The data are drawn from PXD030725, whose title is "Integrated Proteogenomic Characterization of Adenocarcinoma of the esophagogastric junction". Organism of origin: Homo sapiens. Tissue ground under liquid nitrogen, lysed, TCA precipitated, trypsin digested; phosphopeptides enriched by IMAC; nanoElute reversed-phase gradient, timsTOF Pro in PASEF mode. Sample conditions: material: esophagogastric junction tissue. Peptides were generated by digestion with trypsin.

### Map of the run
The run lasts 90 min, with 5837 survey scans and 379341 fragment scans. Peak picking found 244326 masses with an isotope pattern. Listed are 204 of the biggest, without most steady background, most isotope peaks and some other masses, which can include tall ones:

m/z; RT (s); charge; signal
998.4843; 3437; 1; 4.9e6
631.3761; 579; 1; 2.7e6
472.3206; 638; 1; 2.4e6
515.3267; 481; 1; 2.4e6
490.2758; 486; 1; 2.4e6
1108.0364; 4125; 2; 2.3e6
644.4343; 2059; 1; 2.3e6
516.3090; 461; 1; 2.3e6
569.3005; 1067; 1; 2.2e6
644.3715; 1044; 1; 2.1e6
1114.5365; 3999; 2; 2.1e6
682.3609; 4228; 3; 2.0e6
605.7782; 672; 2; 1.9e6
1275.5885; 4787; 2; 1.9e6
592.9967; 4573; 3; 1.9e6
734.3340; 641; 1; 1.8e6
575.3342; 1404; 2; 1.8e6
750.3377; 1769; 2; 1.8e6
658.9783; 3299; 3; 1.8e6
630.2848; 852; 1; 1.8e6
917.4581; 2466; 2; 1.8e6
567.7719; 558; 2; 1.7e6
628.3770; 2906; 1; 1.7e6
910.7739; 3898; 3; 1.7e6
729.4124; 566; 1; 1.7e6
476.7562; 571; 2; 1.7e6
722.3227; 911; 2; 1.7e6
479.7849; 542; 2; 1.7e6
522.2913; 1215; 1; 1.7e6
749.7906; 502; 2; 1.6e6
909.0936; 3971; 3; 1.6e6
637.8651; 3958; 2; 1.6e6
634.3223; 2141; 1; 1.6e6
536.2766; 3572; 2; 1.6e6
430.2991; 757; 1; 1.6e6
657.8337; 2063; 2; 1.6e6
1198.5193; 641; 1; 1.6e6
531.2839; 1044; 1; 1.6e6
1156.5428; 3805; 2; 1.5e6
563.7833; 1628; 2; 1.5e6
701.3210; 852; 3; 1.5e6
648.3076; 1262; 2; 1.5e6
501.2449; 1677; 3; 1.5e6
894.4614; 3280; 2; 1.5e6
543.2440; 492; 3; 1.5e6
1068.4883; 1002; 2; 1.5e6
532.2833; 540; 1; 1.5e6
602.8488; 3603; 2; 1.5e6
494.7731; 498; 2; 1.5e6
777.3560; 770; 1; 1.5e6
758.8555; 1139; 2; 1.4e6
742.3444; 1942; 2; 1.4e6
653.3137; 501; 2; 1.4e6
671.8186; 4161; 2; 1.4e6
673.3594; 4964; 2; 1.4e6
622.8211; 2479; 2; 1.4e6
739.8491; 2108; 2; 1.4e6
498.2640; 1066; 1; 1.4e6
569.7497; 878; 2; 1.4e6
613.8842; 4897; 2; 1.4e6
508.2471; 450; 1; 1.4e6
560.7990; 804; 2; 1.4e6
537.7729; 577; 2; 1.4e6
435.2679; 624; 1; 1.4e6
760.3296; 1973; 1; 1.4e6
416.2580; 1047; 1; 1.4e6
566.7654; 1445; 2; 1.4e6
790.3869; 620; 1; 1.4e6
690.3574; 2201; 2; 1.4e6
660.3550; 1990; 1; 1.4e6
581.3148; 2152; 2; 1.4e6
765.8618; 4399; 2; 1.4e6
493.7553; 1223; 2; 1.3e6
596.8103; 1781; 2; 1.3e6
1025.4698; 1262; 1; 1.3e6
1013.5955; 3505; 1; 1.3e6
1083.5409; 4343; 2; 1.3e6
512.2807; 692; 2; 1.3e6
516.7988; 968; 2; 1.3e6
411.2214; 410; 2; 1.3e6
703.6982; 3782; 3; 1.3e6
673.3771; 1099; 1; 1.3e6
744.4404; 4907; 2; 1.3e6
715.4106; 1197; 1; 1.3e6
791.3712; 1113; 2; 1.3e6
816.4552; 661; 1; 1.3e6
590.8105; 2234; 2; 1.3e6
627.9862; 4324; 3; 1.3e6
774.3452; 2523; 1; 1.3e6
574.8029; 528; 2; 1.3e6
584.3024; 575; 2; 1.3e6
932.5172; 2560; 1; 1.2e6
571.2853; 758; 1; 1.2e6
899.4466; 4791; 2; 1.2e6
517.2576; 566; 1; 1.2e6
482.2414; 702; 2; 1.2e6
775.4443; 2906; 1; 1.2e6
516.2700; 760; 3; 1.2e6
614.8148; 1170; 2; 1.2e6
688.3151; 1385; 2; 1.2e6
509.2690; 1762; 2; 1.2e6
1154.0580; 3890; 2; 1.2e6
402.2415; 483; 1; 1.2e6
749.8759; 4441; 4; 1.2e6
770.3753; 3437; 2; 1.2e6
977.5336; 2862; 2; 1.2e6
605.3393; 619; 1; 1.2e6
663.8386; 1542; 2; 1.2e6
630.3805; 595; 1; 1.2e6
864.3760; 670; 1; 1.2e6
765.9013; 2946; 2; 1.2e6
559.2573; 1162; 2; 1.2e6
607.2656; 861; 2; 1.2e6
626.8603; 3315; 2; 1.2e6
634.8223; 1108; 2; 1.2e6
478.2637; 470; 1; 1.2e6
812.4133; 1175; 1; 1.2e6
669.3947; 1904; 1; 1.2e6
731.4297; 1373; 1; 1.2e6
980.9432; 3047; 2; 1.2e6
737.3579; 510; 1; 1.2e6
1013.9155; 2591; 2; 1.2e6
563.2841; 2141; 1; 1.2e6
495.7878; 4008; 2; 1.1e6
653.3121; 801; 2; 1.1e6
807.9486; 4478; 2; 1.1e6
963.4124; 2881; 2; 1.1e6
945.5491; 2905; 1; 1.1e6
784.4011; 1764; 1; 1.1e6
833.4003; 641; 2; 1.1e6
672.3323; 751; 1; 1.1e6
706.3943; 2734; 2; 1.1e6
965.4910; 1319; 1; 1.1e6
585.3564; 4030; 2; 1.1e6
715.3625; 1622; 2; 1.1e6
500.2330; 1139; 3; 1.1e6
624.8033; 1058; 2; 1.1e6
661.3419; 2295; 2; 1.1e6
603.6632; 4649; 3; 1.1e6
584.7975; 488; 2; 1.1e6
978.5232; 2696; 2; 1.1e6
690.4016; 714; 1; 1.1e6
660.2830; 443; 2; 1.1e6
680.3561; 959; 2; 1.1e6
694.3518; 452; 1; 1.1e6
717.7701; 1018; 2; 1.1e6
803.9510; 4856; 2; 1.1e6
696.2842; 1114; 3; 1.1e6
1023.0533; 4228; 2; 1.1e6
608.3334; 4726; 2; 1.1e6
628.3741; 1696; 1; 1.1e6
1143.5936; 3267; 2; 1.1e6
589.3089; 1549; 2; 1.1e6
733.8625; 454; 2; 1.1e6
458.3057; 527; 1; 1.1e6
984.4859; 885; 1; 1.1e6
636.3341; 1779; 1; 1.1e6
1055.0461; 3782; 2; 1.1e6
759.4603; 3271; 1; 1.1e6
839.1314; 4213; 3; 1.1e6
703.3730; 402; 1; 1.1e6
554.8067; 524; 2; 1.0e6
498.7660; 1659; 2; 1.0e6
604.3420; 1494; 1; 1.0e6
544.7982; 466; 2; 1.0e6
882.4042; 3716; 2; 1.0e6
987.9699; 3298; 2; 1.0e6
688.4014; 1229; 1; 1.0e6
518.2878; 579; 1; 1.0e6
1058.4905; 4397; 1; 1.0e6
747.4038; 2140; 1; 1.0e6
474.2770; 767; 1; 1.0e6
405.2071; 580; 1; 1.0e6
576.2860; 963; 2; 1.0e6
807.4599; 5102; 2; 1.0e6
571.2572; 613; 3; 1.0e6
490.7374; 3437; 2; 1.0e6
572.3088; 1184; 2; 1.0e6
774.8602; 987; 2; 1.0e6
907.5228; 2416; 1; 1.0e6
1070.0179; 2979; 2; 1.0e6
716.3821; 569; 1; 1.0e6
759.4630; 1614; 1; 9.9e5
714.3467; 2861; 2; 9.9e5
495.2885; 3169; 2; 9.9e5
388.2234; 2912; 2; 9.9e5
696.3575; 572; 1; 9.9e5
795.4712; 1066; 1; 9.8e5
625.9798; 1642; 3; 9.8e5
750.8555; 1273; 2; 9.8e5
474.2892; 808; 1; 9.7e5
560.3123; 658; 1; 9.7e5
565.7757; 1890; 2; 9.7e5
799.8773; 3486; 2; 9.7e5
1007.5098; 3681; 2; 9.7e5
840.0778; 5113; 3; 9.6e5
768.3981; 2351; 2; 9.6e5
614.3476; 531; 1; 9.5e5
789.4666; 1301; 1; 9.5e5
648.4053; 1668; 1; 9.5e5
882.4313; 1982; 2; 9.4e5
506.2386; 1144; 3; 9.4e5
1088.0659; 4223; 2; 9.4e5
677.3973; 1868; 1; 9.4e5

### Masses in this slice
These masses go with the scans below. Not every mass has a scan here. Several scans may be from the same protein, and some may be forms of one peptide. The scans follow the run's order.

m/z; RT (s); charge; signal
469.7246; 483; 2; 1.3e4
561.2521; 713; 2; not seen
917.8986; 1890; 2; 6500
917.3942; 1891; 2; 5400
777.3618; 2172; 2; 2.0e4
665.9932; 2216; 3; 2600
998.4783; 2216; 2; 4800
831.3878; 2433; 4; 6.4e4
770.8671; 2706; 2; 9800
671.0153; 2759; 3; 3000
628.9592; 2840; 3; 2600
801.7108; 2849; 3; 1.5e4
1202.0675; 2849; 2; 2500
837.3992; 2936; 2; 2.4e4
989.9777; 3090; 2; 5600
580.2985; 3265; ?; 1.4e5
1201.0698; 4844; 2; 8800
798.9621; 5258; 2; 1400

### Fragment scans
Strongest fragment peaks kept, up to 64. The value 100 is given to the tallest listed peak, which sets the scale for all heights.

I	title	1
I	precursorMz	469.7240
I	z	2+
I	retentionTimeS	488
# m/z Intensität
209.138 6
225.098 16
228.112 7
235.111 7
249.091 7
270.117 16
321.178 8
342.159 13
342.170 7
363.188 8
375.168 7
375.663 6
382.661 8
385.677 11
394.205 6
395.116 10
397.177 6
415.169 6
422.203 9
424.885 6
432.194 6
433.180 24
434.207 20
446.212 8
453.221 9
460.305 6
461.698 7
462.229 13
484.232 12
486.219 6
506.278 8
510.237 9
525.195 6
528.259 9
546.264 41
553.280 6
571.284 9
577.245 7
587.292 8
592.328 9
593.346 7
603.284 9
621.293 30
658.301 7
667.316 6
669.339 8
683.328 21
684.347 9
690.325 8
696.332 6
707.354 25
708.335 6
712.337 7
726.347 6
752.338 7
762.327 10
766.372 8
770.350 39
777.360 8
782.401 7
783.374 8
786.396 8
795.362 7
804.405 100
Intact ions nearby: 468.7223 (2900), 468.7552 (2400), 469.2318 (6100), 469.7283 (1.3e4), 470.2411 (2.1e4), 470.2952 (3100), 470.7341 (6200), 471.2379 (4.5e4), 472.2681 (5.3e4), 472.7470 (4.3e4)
Candidate sequences:
* APSHIYGGH (confidence 0.99)
From: Echinoderm microtubule-associated protein-like 1 (EML1, O00423)
Annotation:
  270.117 y3
  342.170 y6++
  385.677 y7++
  415.169 y4-H2O
  433.180 y4
  434.207 y8++
  506.278 b5
  546.264 y5
  669.339 b6
  683.328 y6
  708.335 b7-H2O
  726.347 b7
  752.338 y7-H2O
  770.350 y7
  783.374 b8

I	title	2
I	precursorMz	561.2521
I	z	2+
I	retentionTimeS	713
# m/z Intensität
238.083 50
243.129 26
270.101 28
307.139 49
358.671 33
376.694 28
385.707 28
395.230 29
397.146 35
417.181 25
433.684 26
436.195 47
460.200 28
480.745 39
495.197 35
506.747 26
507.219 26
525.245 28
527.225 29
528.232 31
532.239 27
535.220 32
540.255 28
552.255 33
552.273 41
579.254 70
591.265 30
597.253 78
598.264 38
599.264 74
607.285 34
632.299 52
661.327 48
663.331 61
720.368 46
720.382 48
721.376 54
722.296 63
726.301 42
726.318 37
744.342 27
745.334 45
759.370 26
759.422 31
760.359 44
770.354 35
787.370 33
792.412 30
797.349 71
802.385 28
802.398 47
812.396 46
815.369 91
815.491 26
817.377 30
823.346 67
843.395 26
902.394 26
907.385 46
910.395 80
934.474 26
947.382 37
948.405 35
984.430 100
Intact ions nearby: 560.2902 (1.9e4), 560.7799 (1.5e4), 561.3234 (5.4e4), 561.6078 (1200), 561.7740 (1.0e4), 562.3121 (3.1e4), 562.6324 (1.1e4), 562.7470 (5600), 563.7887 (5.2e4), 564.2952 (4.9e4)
Candidate sequences:
* HGDSVTFAC[+57.0215]K (confidence 0.99)
From: Complement receptor type 2 (CR2, P20023)
Annotation:
  307.139 y2
  397.146 b4
  525.245 y4
  552.255 precursor-H2O++
  579.254 b6-H2O
  597.253 b6
  726.318 b7-H2O
  744.342 b7
  787.370 a8
  797.349 b8-H2O
  812.396 y7
  815.369 b8
  910.395 y8-NH3
  984.430 y9

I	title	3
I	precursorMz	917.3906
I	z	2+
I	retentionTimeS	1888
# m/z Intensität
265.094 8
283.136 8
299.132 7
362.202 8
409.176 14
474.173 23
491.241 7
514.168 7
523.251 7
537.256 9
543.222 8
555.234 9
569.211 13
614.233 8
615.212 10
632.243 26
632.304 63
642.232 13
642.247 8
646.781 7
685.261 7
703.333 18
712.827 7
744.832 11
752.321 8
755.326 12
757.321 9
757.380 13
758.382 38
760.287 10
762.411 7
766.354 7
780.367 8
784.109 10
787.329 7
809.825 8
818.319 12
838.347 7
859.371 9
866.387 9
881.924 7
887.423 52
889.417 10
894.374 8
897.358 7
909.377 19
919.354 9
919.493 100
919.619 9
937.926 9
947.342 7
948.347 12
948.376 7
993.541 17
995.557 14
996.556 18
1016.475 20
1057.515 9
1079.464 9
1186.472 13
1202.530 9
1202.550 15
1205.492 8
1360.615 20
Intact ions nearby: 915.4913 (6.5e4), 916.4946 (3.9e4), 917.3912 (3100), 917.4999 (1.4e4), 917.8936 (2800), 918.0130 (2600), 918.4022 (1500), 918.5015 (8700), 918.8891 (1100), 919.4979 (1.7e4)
Candidate sequences:
* C[+57.0215]NAQGTWEPSAPVC[+57.0215]EK (confidence 0.99)
From: Complement receptor type 2 (CR2, P20023)
Annotation:
  474.173 b4
  514.168 b5-NH3
  614.233 b6-H2O
  615.212 b6-NH3
  632.243 b6
  632.304 y5
  703.333 y6
  744.832 y13++
  780.367 y14++
  818.319 b7
  887.423 y8
  1016.475 y9
  1202.550 y10
  1360.615 y12

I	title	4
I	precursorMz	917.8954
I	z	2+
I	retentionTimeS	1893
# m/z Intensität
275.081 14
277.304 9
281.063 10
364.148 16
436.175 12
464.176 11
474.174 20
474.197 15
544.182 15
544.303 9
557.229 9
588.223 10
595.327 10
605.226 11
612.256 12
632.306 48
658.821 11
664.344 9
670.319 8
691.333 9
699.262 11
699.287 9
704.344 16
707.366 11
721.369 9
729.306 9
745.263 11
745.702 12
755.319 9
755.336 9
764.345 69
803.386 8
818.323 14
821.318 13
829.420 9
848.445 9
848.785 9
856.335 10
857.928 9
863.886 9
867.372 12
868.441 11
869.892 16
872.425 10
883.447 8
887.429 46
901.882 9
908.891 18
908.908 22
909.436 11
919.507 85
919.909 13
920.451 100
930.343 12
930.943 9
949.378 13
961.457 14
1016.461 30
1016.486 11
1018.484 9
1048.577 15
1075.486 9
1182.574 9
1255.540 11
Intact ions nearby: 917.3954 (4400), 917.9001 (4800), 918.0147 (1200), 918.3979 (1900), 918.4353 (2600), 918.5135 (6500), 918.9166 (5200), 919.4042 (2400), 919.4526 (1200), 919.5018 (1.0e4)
Candidate sequences:
* C[+57.0215]NAQGTWEPSAPVC[+57.0215]EK selected as M+1 (confidence 0.85)
From: Complement receptor type 2 (CR2, P20023)
Annotation:
  275.081 b2
  474.174 b4
  632.306 y5
  818.323 b7
  887.429 y8
  908.891 precursor-NH3++
  930.343 b8-NH3
  1016.461 y9

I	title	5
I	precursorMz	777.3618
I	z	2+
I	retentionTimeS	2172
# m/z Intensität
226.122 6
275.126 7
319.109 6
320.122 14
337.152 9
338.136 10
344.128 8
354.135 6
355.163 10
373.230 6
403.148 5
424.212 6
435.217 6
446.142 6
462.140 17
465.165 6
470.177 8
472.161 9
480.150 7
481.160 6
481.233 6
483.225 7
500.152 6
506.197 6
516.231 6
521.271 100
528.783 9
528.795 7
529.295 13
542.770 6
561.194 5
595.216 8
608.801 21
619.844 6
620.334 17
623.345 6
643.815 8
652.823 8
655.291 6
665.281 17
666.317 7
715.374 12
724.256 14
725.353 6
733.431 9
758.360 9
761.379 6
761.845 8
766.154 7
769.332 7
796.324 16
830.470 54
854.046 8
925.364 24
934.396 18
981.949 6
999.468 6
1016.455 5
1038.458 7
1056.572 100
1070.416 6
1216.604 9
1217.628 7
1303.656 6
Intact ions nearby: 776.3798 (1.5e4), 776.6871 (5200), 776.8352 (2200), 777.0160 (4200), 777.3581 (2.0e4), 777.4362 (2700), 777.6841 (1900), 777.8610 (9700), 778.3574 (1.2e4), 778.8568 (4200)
Candidate sequences:
* YSSC[+57.0215]PEPIVPGGYK (confidence 0.99)
From: Complement receptor type 2 (CR2, P20023)
Annotation:
  320.122 b3-H2O
  338.136 b3
  424.212 y4
  480.150 b4-H2O
  521.271 y5
  528.795 y10++
  595.216 b5
  608.801 y11++
  620.334 y6
  643.815 y12-NH3++
  724.256 b6
  733.431 y7
  830.470 y8
  934.396 b8
  1056.572 y10
  1216.604 y11
  1303.656 y12

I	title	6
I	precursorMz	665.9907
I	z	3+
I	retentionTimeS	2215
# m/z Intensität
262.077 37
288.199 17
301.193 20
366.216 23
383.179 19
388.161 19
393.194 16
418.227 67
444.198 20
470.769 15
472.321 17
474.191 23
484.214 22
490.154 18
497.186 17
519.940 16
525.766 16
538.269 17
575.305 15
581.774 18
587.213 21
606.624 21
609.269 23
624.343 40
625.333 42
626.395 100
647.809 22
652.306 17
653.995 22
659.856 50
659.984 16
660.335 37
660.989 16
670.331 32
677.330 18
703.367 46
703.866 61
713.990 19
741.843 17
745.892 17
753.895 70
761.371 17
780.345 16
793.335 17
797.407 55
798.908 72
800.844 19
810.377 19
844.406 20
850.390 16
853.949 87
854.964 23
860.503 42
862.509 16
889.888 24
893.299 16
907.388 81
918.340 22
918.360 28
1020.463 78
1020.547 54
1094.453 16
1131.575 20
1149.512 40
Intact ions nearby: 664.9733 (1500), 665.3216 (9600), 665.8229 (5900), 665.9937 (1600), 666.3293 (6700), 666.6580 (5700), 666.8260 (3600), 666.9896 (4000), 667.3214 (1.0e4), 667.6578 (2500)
Candidate sequences:
* C[+57.0215]ELSTSAVQC[+57.0215]PHPQILR (confidence 0.99)
From: Complement receptor type 2 (CR2, P20023)
Annotation:
  288.199 y2
  388.161 VQC[+57.0215] internal
  624.343 y10++
  626.395 y5
  659.856 y11++
  659.984 precursor-H2O+++
  703.367 y12++
  703.866 y12++ isotope
  753.895 y13++
  797.407 y14++
  853.949 y15++
  860.503 y7
  1020.547 y8
  1131.575 y9-NH3

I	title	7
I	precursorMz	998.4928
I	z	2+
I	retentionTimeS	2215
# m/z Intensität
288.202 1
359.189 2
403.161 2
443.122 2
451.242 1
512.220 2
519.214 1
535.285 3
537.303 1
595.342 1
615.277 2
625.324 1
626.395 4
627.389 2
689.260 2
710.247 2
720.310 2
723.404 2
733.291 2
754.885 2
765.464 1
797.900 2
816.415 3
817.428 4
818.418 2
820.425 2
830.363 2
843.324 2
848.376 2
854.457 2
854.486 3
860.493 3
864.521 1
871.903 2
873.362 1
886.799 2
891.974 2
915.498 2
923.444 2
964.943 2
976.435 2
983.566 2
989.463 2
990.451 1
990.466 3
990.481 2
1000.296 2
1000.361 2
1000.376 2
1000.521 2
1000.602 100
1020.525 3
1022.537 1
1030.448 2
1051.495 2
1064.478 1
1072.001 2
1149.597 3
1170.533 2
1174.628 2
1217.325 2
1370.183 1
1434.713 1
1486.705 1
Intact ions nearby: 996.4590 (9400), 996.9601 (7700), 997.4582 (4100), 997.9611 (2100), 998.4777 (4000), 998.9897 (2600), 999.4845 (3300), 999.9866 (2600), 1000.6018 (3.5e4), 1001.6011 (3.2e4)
The same neutral mass as scan 6, in a different charge state and at about the same time. Shared peaks include that scan's y2, y5, y7 and y8.
Candidate sequences:
* C[+57.0215]ELSTSAVQC[+57.0215]PHPQILR (confidence 0.90)
From: Complement receptor type 2 (CR2, P20023)
Annotation:
  288.202 y2
  403.161 b3
  626.395 y5
  830.363 b8-H2O
  848.376 b8
  860.493 y7
  976.435 b9
  989.463 precursor-H2O++
  1020.525 y8

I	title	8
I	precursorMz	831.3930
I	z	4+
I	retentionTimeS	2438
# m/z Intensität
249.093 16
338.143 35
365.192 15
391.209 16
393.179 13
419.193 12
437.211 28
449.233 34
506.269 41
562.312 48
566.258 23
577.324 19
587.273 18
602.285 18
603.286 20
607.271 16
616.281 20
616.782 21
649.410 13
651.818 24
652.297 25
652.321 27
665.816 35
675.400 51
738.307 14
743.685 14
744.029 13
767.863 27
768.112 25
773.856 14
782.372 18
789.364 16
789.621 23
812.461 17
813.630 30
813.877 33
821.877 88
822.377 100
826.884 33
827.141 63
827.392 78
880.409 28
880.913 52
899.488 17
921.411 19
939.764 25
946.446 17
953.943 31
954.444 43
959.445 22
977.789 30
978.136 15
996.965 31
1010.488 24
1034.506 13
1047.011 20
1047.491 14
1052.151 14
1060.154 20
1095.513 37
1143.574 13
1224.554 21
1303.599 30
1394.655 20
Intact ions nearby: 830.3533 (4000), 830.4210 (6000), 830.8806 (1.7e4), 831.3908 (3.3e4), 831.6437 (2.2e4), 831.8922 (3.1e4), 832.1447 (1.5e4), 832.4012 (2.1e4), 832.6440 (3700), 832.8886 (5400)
Candidate sequences:
* APSHIYGGHSSHVTNVDFLC[+57.0215]EDSHLISTGGK (confidence 0.99)
From: Echinoderm microtubule-associated protein-like 1 (EML1, O00423)
Annotation:
  449.233 y5
  506.269 b5
  562.312 y6
  587.273 b17+++
  607.271 b12-H2O++
  616.281 b12++
  616.782 b12++ isotope
  652.297 y12++
  665.816 b13++
  675.400 y7
  743.685 y20+++
  773.856 y14-NH3++
  782.372 y14++
  789.364 y29++++
  789.621 y29++++ isotope
  812.461 y8
  813.630 y30++++
  813.877 b16-H2O++
  826.884 precursor-H2O++++
  827.141 precursor-NH3++++
  827.392 precursor-NH3++++ isotope
  880.409 b17++
  880.913 y16-NH3++
  899.488 y9
  939.764 y26+++
  946.446 y17++
  953.943 b18++
  954.444 b18++ isotope
  996.965 y18++
  1010.488 b19++
  1052.151 y29+++
  1143.574 y11
  1303.599 y12
Probable co-eluting peptide: EHAVEGDC[+57.0215]DFQLLK, charge 2, m/z 830.88; its peaks: b3 338.143, b4 437.211, b5 566.258, b7 738.307, y9 1095.513, y10 1224.554, y12 1394.655

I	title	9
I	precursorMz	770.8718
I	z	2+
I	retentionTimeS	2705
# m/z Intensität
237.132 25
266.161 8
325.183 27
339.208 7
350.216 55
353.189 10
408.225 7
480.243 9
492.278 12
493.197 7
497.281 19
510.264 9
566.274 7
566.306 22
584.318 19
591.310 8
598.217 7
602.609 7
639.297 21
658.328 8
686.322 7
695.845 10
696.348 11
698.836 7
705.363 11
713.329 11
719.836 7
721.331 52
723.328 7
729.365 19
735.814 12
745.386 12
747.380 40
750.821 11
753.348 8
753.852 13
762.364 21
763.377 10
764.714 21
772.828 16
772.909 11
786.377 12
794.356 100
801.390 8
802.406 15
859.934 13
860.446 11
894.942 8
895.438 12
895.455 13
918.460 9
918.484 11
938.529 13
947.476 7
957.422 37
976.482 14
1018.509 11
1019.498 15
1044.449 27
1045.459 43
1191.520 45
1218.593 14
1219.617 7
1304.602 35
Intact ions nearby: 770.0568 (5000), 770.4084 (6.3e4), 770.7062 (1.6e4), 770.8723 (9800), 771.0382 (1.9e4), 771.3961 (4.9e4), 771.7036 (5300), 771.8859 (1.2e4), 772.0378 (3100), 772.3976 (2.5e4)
Candidate sequences:
* VHLFSYPC[+57.0215]SQFR (confidence 0.99)
From: Echinoderm microtubule-associated protein-like 1 (EML1, O00423)
Annotation:
  237.132 b2
  350.216 b3
  497.281 b4
  566.306 b5-H2O
  584.318 b5
  721.331 y11++
  729.365 b6-H2O
  747.380 b6
  762.364 precursor-NH3++
  794.356 y6
  957.422 y7
  1044.449 y8
  1191.520 y9
  1304.602 y10

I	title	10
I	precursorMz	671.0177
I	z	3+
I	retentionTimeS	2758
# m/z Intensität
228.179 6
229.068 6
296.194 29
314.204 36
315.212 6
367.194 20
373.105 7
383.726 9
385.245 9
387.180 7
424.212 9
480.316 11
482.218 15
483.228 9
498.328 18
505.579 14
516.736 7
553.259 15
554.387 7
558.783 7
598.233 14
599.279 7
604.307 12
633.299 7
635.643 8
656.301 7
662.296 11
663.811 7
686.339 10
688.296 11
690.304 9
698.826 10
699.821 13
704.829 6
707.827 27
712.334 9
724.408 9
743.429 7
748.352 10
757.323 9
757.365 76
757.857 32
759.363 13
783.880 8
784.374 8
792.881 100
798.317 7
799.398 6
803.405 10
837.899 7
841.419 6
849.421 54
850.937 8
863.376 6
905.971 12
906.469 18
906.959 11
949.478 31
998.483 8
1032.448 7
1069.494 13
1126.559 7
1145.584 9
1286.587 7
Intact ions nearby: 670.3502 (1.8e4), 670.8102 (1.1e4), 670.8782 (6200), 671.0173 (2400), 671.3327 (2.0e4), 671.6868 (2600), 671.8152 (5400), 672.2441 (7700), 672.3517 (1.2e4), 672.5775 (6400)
Candidate sequences:
* LSLLAVQC[+57.0215]SHVHIAN[+0.9840]GYK (confidence 0.98)
From: Complement receptor type 2 (CR2, P20023)
Annotation:
  296.194 b3-H2O
  314.204 b3
  367.194 y3
  385.245 SLLA internal
  480.316 b5-H2O
  482.218 y4
  498.328 b5
  553.259 y5
  604.307 y16+++
  698.826 y12-H2O++
  707.827 y12++
  748.352 y13-H2O++
  757.365 y13++
  783.880 y14-H2O++
  784.374 y14-NH3++
  792.881 y14++
  803.405 y7
  849.421 y15++
  905.971 y16++
  906.469 y16++ isotope
  949.478 y17++
  1126.559 y10
  1286.587 y11

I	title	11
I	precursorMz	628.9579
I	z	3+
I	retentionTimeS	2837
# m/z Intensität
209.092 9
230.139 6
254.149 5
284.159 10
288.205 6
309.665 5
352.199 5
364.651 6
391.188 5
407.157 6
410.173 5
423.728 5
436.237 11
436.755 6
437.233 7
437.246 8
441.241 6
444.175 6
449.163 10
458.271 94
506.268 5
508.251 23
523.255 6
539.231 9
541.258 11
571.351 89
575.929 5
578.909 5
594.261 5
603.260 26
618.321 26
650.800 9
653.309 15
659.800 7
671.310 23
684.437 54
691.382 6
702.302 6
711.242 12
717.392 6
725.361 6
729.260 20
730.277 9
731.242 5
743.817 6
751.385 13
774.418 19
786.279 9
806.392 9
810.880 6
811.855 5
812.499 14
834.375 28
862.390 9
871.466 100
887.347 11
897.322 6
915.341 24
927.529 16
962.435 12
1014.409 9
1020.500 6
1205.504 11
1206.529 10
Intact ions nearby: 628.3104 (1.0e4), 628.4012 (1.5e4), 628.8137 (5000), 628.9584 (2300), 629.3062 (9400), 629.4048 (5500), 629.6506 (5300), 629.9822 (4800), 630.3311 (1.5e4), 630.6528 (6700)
Candidate sequences:
* C[+57.0215]HTDNTWVPGVPTC[+57.0215]IK (confidence 0.90)
From: Complement receptor type 2 (CR2, P20023)
Annotation:
  254.149 VPG internal
  309.665 y5++
  436.237 y8++
  449.163 b7-H2O++
  618.321 y5
  711.242 b6-H2O
  717.392 y6
  729.260 b6
  774.418 y7
  871.466 y8
  887.347 a7
  897.322 b7-H2O
  915.341 b7
  1014.409 b8

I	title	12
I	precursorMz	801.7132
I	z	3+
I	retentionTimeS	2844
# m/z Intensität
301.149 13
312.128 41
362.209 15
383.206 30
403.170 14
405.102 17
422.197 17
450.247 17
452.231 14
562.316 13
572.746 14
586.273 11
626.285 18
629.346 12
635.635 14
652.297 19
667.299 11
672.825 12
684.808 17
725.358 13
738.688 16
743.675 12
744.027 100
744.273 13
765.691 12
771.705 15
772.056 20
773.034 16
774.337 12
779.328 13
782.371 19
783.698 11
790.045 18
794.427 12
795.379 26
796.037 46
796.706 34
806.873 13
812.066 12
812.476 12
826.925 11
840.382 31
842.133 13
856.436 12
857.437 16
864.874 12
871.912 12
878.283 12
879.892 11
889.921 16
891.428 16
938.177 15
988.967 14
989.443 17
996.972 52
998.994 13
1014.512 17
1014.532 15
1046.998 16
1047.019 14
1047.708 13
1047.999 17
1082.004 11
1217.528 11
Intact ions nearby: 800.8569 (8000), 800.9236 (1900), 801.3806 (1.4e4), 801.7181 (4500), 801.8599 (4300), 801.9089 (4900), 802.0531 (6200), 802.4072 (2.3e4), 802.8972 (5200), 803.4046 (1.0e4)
Against scan 8, this peptide measures about 919.43 Da lighter. Recurring here: that scan's y6, y12++, y14++ and y18++.
Candidate sequences:
* SSHVTNVDFLC[+57.0215]EDSHLISTGGK (confidence 0.99)
From: Echinoderm microtubule-associated protein-like 1 (EML1, O00423)
Annotation:
  312.128 b3
  362.209 y4
  450.247 y9++
  562.316 y6
  626.285 b6
  652.297 y12++
  725.358 b7
  782.371 y14++
  796.037 precursor-NH3+++
  840.382 b8
  864.874 b15++
  996.972 y18++
  1014.512 y10

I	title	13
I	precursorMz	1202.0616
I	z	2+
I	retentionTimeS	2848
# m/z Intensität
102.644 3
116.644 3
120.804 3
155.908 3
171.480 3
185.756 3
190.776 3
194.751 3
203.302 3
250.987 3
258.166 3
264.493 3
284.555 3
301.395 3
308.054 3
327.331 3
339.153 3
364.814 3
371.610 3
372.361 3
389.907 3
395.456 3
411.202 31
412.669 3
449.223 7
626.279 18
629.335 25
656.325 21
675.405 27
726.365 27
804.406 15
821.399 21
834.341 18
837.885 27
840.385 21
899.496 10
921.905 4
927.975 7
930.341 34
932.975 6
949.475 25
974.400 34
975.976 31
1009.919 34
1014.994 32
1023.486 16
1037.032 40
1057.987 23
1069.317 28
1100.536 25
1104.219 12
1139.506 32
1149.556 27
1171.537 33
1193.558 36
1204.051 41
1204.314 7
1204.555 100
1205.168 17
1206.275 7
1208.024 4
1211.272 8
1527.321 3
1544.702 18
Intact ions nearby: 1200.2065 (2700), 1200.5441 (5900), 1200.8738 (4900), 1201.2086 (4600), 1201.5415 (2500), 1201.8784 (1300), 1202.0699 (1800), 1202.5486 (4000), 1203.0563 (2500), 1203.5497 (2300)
Candidate sequences:
* SSHVTNVDFLC[+57.0215]EDSHLISTGGK (confidence 0.55)
From: Echinoderm microtubule-associated protein-like 1 (EML1, O00423), if the peptide is right
Annotation:
  411.202 b4
  675.405 y7
  840.385 b8
  899.496 y9
  1100.536 b10
  1149.556 y21-H2O++
  1193.558 precursor-NH3++

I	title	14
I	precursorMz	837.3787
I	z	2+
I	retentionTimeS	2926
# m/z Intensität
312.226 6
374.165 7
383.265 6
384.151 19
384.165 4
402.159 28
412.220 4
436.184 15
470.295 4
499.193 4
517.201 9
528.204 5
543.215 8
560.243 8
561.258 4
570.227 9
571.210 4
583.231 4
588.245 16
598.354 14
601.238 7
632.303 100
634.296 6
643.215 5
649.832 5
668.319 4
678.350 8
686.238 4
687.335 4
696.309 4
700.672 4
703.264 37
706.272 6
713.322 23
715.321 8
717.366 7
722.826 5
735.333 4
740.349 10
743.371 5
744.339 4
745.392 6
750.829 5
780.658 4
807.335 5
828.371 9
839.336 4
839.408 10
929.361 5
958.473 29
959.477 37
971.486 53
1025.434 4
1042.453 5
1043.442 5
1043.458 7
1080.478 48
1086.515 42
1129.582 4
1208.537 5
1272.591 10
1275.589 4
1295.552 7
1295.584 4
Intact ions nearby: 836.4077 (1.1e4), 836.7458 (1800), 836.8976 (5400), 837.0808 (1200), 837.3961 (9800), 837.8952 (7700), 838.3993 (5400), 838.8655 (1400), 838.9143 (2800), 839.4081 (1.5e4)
Candidate sequences:
* ADNTWDPEIPVC[+57.0215]EK (confidence 0.99)
From: Complement receptor type 2 (CR2, P20023)
Annotation:
  374.165 a4
  384.151 b4-H2O
  402.159 b4
  436.184 y3
  517.201 DNTW internal
  528.204 WDPE internal
  560.243 a5
  570.227 b5-H2O
  571.210 b5-NH3
  588.245 b5
  632.303 y5
  686.238 b6-NH3
  687.335 y11++
  703.264 b6
  735.333 y12-H2O++
  744.339 y12++
  745.392 y6
  828.371 precursor-H2O++
  929.361 b8
  971.486 y8
  1025.434 b9-NH3
  1042.453 b9
  1086.515 y9
  1272.591 y10

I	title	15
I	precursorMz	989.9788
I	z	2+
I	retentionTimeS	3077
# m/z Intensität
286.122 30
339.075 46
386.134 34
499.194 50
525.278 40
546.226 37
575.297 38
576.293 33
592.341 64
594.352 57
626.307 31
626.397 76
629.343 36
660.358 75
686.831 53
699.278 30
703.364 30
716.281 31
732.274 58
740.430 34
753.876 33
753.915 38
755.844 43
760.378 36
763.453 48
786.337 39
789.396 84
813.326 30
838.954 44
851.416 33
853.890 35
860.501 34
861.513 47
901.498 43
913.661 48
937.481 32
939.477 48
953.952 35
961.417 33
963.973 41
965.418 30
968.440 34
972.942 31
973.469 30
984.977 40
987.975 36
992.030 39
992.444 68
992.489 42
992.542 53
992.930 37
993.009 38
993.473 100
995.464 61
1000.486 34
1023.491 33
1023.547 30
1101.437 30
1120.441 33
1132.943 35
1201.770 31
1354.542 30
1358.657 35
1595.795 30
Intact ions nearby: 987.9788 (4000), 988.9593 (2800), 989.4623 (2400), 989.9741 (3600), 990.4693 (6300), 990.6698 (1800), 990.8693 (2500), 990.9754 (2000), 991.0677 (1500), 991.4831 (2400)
Candidate sequences:
* C[+39.9949]ELSTSAVQC[+57.0215]PHPQILR (confidence 0.40)
From: Complement receptor type 2 (CR2, P20023), if the peptide is right
Annotation:
  386.134 b3
  626.397 y5
  703.364 y12++
  732.274 b7
  753.876 y13++
  763.453 y6
  813.326 b8-H2O
  860.501 y7
  1101.437 b10-H2O

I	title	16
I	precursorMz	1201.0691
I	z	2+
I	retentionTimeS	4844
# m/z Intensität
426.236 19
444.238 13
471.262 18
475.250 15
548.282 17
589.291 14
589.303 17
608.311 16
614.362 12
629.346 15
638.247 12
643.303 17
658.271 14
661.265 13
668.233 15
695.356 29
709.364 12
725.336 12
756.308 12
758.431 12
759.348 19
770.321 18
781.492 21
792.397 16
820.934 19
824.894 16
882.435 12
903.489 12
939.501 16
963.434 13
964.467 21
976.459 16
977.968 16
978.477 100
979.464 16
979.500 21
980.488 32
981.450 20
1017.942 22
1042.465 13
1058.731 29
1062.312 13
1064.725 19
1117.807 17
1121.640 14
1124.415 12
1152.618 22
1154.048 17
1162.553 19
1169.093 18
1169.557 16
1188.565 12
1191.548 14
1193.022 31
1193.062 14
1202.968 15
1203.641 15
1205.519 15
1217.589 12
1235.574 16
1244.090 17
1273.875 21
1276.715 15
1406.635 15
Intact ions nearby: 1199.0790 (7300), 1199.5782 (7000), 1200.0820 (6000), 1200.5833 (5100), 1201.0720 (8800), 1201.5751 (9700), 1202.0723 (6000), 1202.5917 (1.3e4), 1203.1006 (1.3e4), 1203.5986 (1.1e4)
Candidate sequences:
* LSGSVYQEC[+57.0215]QGTIPWFMEIR (confidence 0.60)
From: Complement receptor type 2 (CR2, P20023), if the peptide is right
Annotation:
  426.236 b5-H2O
  444.238 b5
  548.282 y4
  589.303 b6-H2O
  695.356 y5
  824.894 y13-H2O++
  978.477 y7
  979.464 y15++
  1406.635 b13-NH3

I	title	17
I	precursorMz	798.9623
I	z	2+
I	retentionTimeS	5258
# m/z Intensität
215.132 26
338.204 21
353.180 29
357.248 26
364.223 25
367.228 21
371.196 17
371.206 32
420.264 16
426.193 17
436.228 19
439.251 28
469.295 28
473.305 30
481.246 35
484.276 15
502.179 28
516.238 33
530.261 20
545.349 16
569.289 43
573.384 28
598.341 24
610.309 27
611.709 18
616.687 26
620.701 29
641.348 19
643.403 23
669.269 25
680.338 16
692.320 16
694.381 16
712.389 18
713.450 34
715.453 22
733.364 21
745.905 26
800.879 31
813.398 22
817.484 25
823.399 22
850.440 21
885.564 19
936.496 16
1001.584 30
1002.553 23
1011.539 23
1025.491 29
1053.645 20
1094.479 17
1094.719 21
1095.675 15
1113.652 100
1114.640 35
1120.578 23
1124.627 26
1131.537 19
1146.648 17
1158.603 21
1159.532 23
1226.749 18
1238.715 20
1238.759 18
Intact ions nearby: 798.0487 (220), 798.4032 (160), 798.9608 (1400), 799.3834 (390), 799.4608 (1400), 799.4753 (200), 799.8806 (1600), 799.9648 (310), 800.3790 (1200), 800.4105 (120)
Candidate sequences:
* EQLLLDELVALVNK (confidence 0.90)
From: EH domain-binding protein 1 (EHBP1, Q8NDI1)
Annotation:
  353.180 b3-H2O
  371.196 b3
  473.305 y4
  484.276 b4
  643.403 y6
  694.381 b6-H2O
  712.389 b6
  936.496 b8-H2O
  1113.652 y10
  1124.627 b10
  1226.749 y11

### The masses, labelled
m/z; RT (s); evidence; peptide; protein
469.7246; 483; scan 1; APSHIYGGH; EML1
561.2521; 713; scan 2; HGDSVTFAC[+57.0215]K; CR2
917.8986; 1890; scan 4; C[+57.0215]NAQGTWEPSAPVC[+57.0215]EK selected as M+1; CR2
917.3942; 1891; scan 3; C[+57.0215]NAQGTWEPSAPVC[+57.0215]EK; CR2
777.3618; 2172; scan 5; YSSC[+57.0215]PEPIVPGGYK; CR2
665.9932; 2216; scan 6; C[+57.0215]ELSTSAVQC[+57.0215]PHPQILR; CR2
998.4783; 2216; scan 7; C[+57.0215]ELSTSAVQC[+57.0215]PHPQILR; CR2
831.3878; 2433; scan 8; APSHIYGGHSSHVTNVDFLC[+57.0215]EDSHLISTGGK; EML1
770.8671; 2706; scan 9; VHLFSYPC[+57.0215]SQFR; EML1
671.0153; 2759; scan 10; LSLLAVQC[+57.0215]SHVHIAN[+0.9840]GYK; CR2
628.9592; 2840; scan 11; C[+57.0215]HTDNTWVPGVPTC[+57.0215]IK; CR2
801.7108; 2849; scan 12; SSHVTNVDFLC[+57.0215]EDSHLISTGGK; EML1
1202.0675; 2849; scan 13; SSHVTNVDFLC[+57.0215]EDSHLISTGGK (uncertain); EML1, if the peptide is right
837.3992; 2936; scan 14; ADNTWDPEIPVC[+57.0215]EK; CR2
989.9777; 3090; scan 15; C[+39.9949]ELSTSAVQC[+57.0215]PHPQILR (only a guess); CR2, if the peptide is right
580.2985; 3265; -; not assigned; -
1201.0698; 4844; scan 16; LSGSVYQEC[+57.0215]QGTIPWFMEIR (uncertain); CR2, if the peptide is right
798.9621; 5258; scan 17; EQLLLDELVALVNK; EHBP1

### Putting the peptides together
- Scans 1, 8, 9 and 12: 4 peptides of Echinoderm microtubule-associated protein-like 1 (EML1, O00423). These scans cover residues 763-805 of its 815 residues. Scan 13 may belong here too.
- Scans 2, 3, 4, 5, 6, 7, 10, 11 and 14: 7 peptides of Complement receptor type 2 (CR2, P20023). These scans cover residues 88-101, 110-119, 342-358, 393-408, 595-612, 646-659 and 830-845 of its 1033 residues. Scans 15 and 16 may belong here too.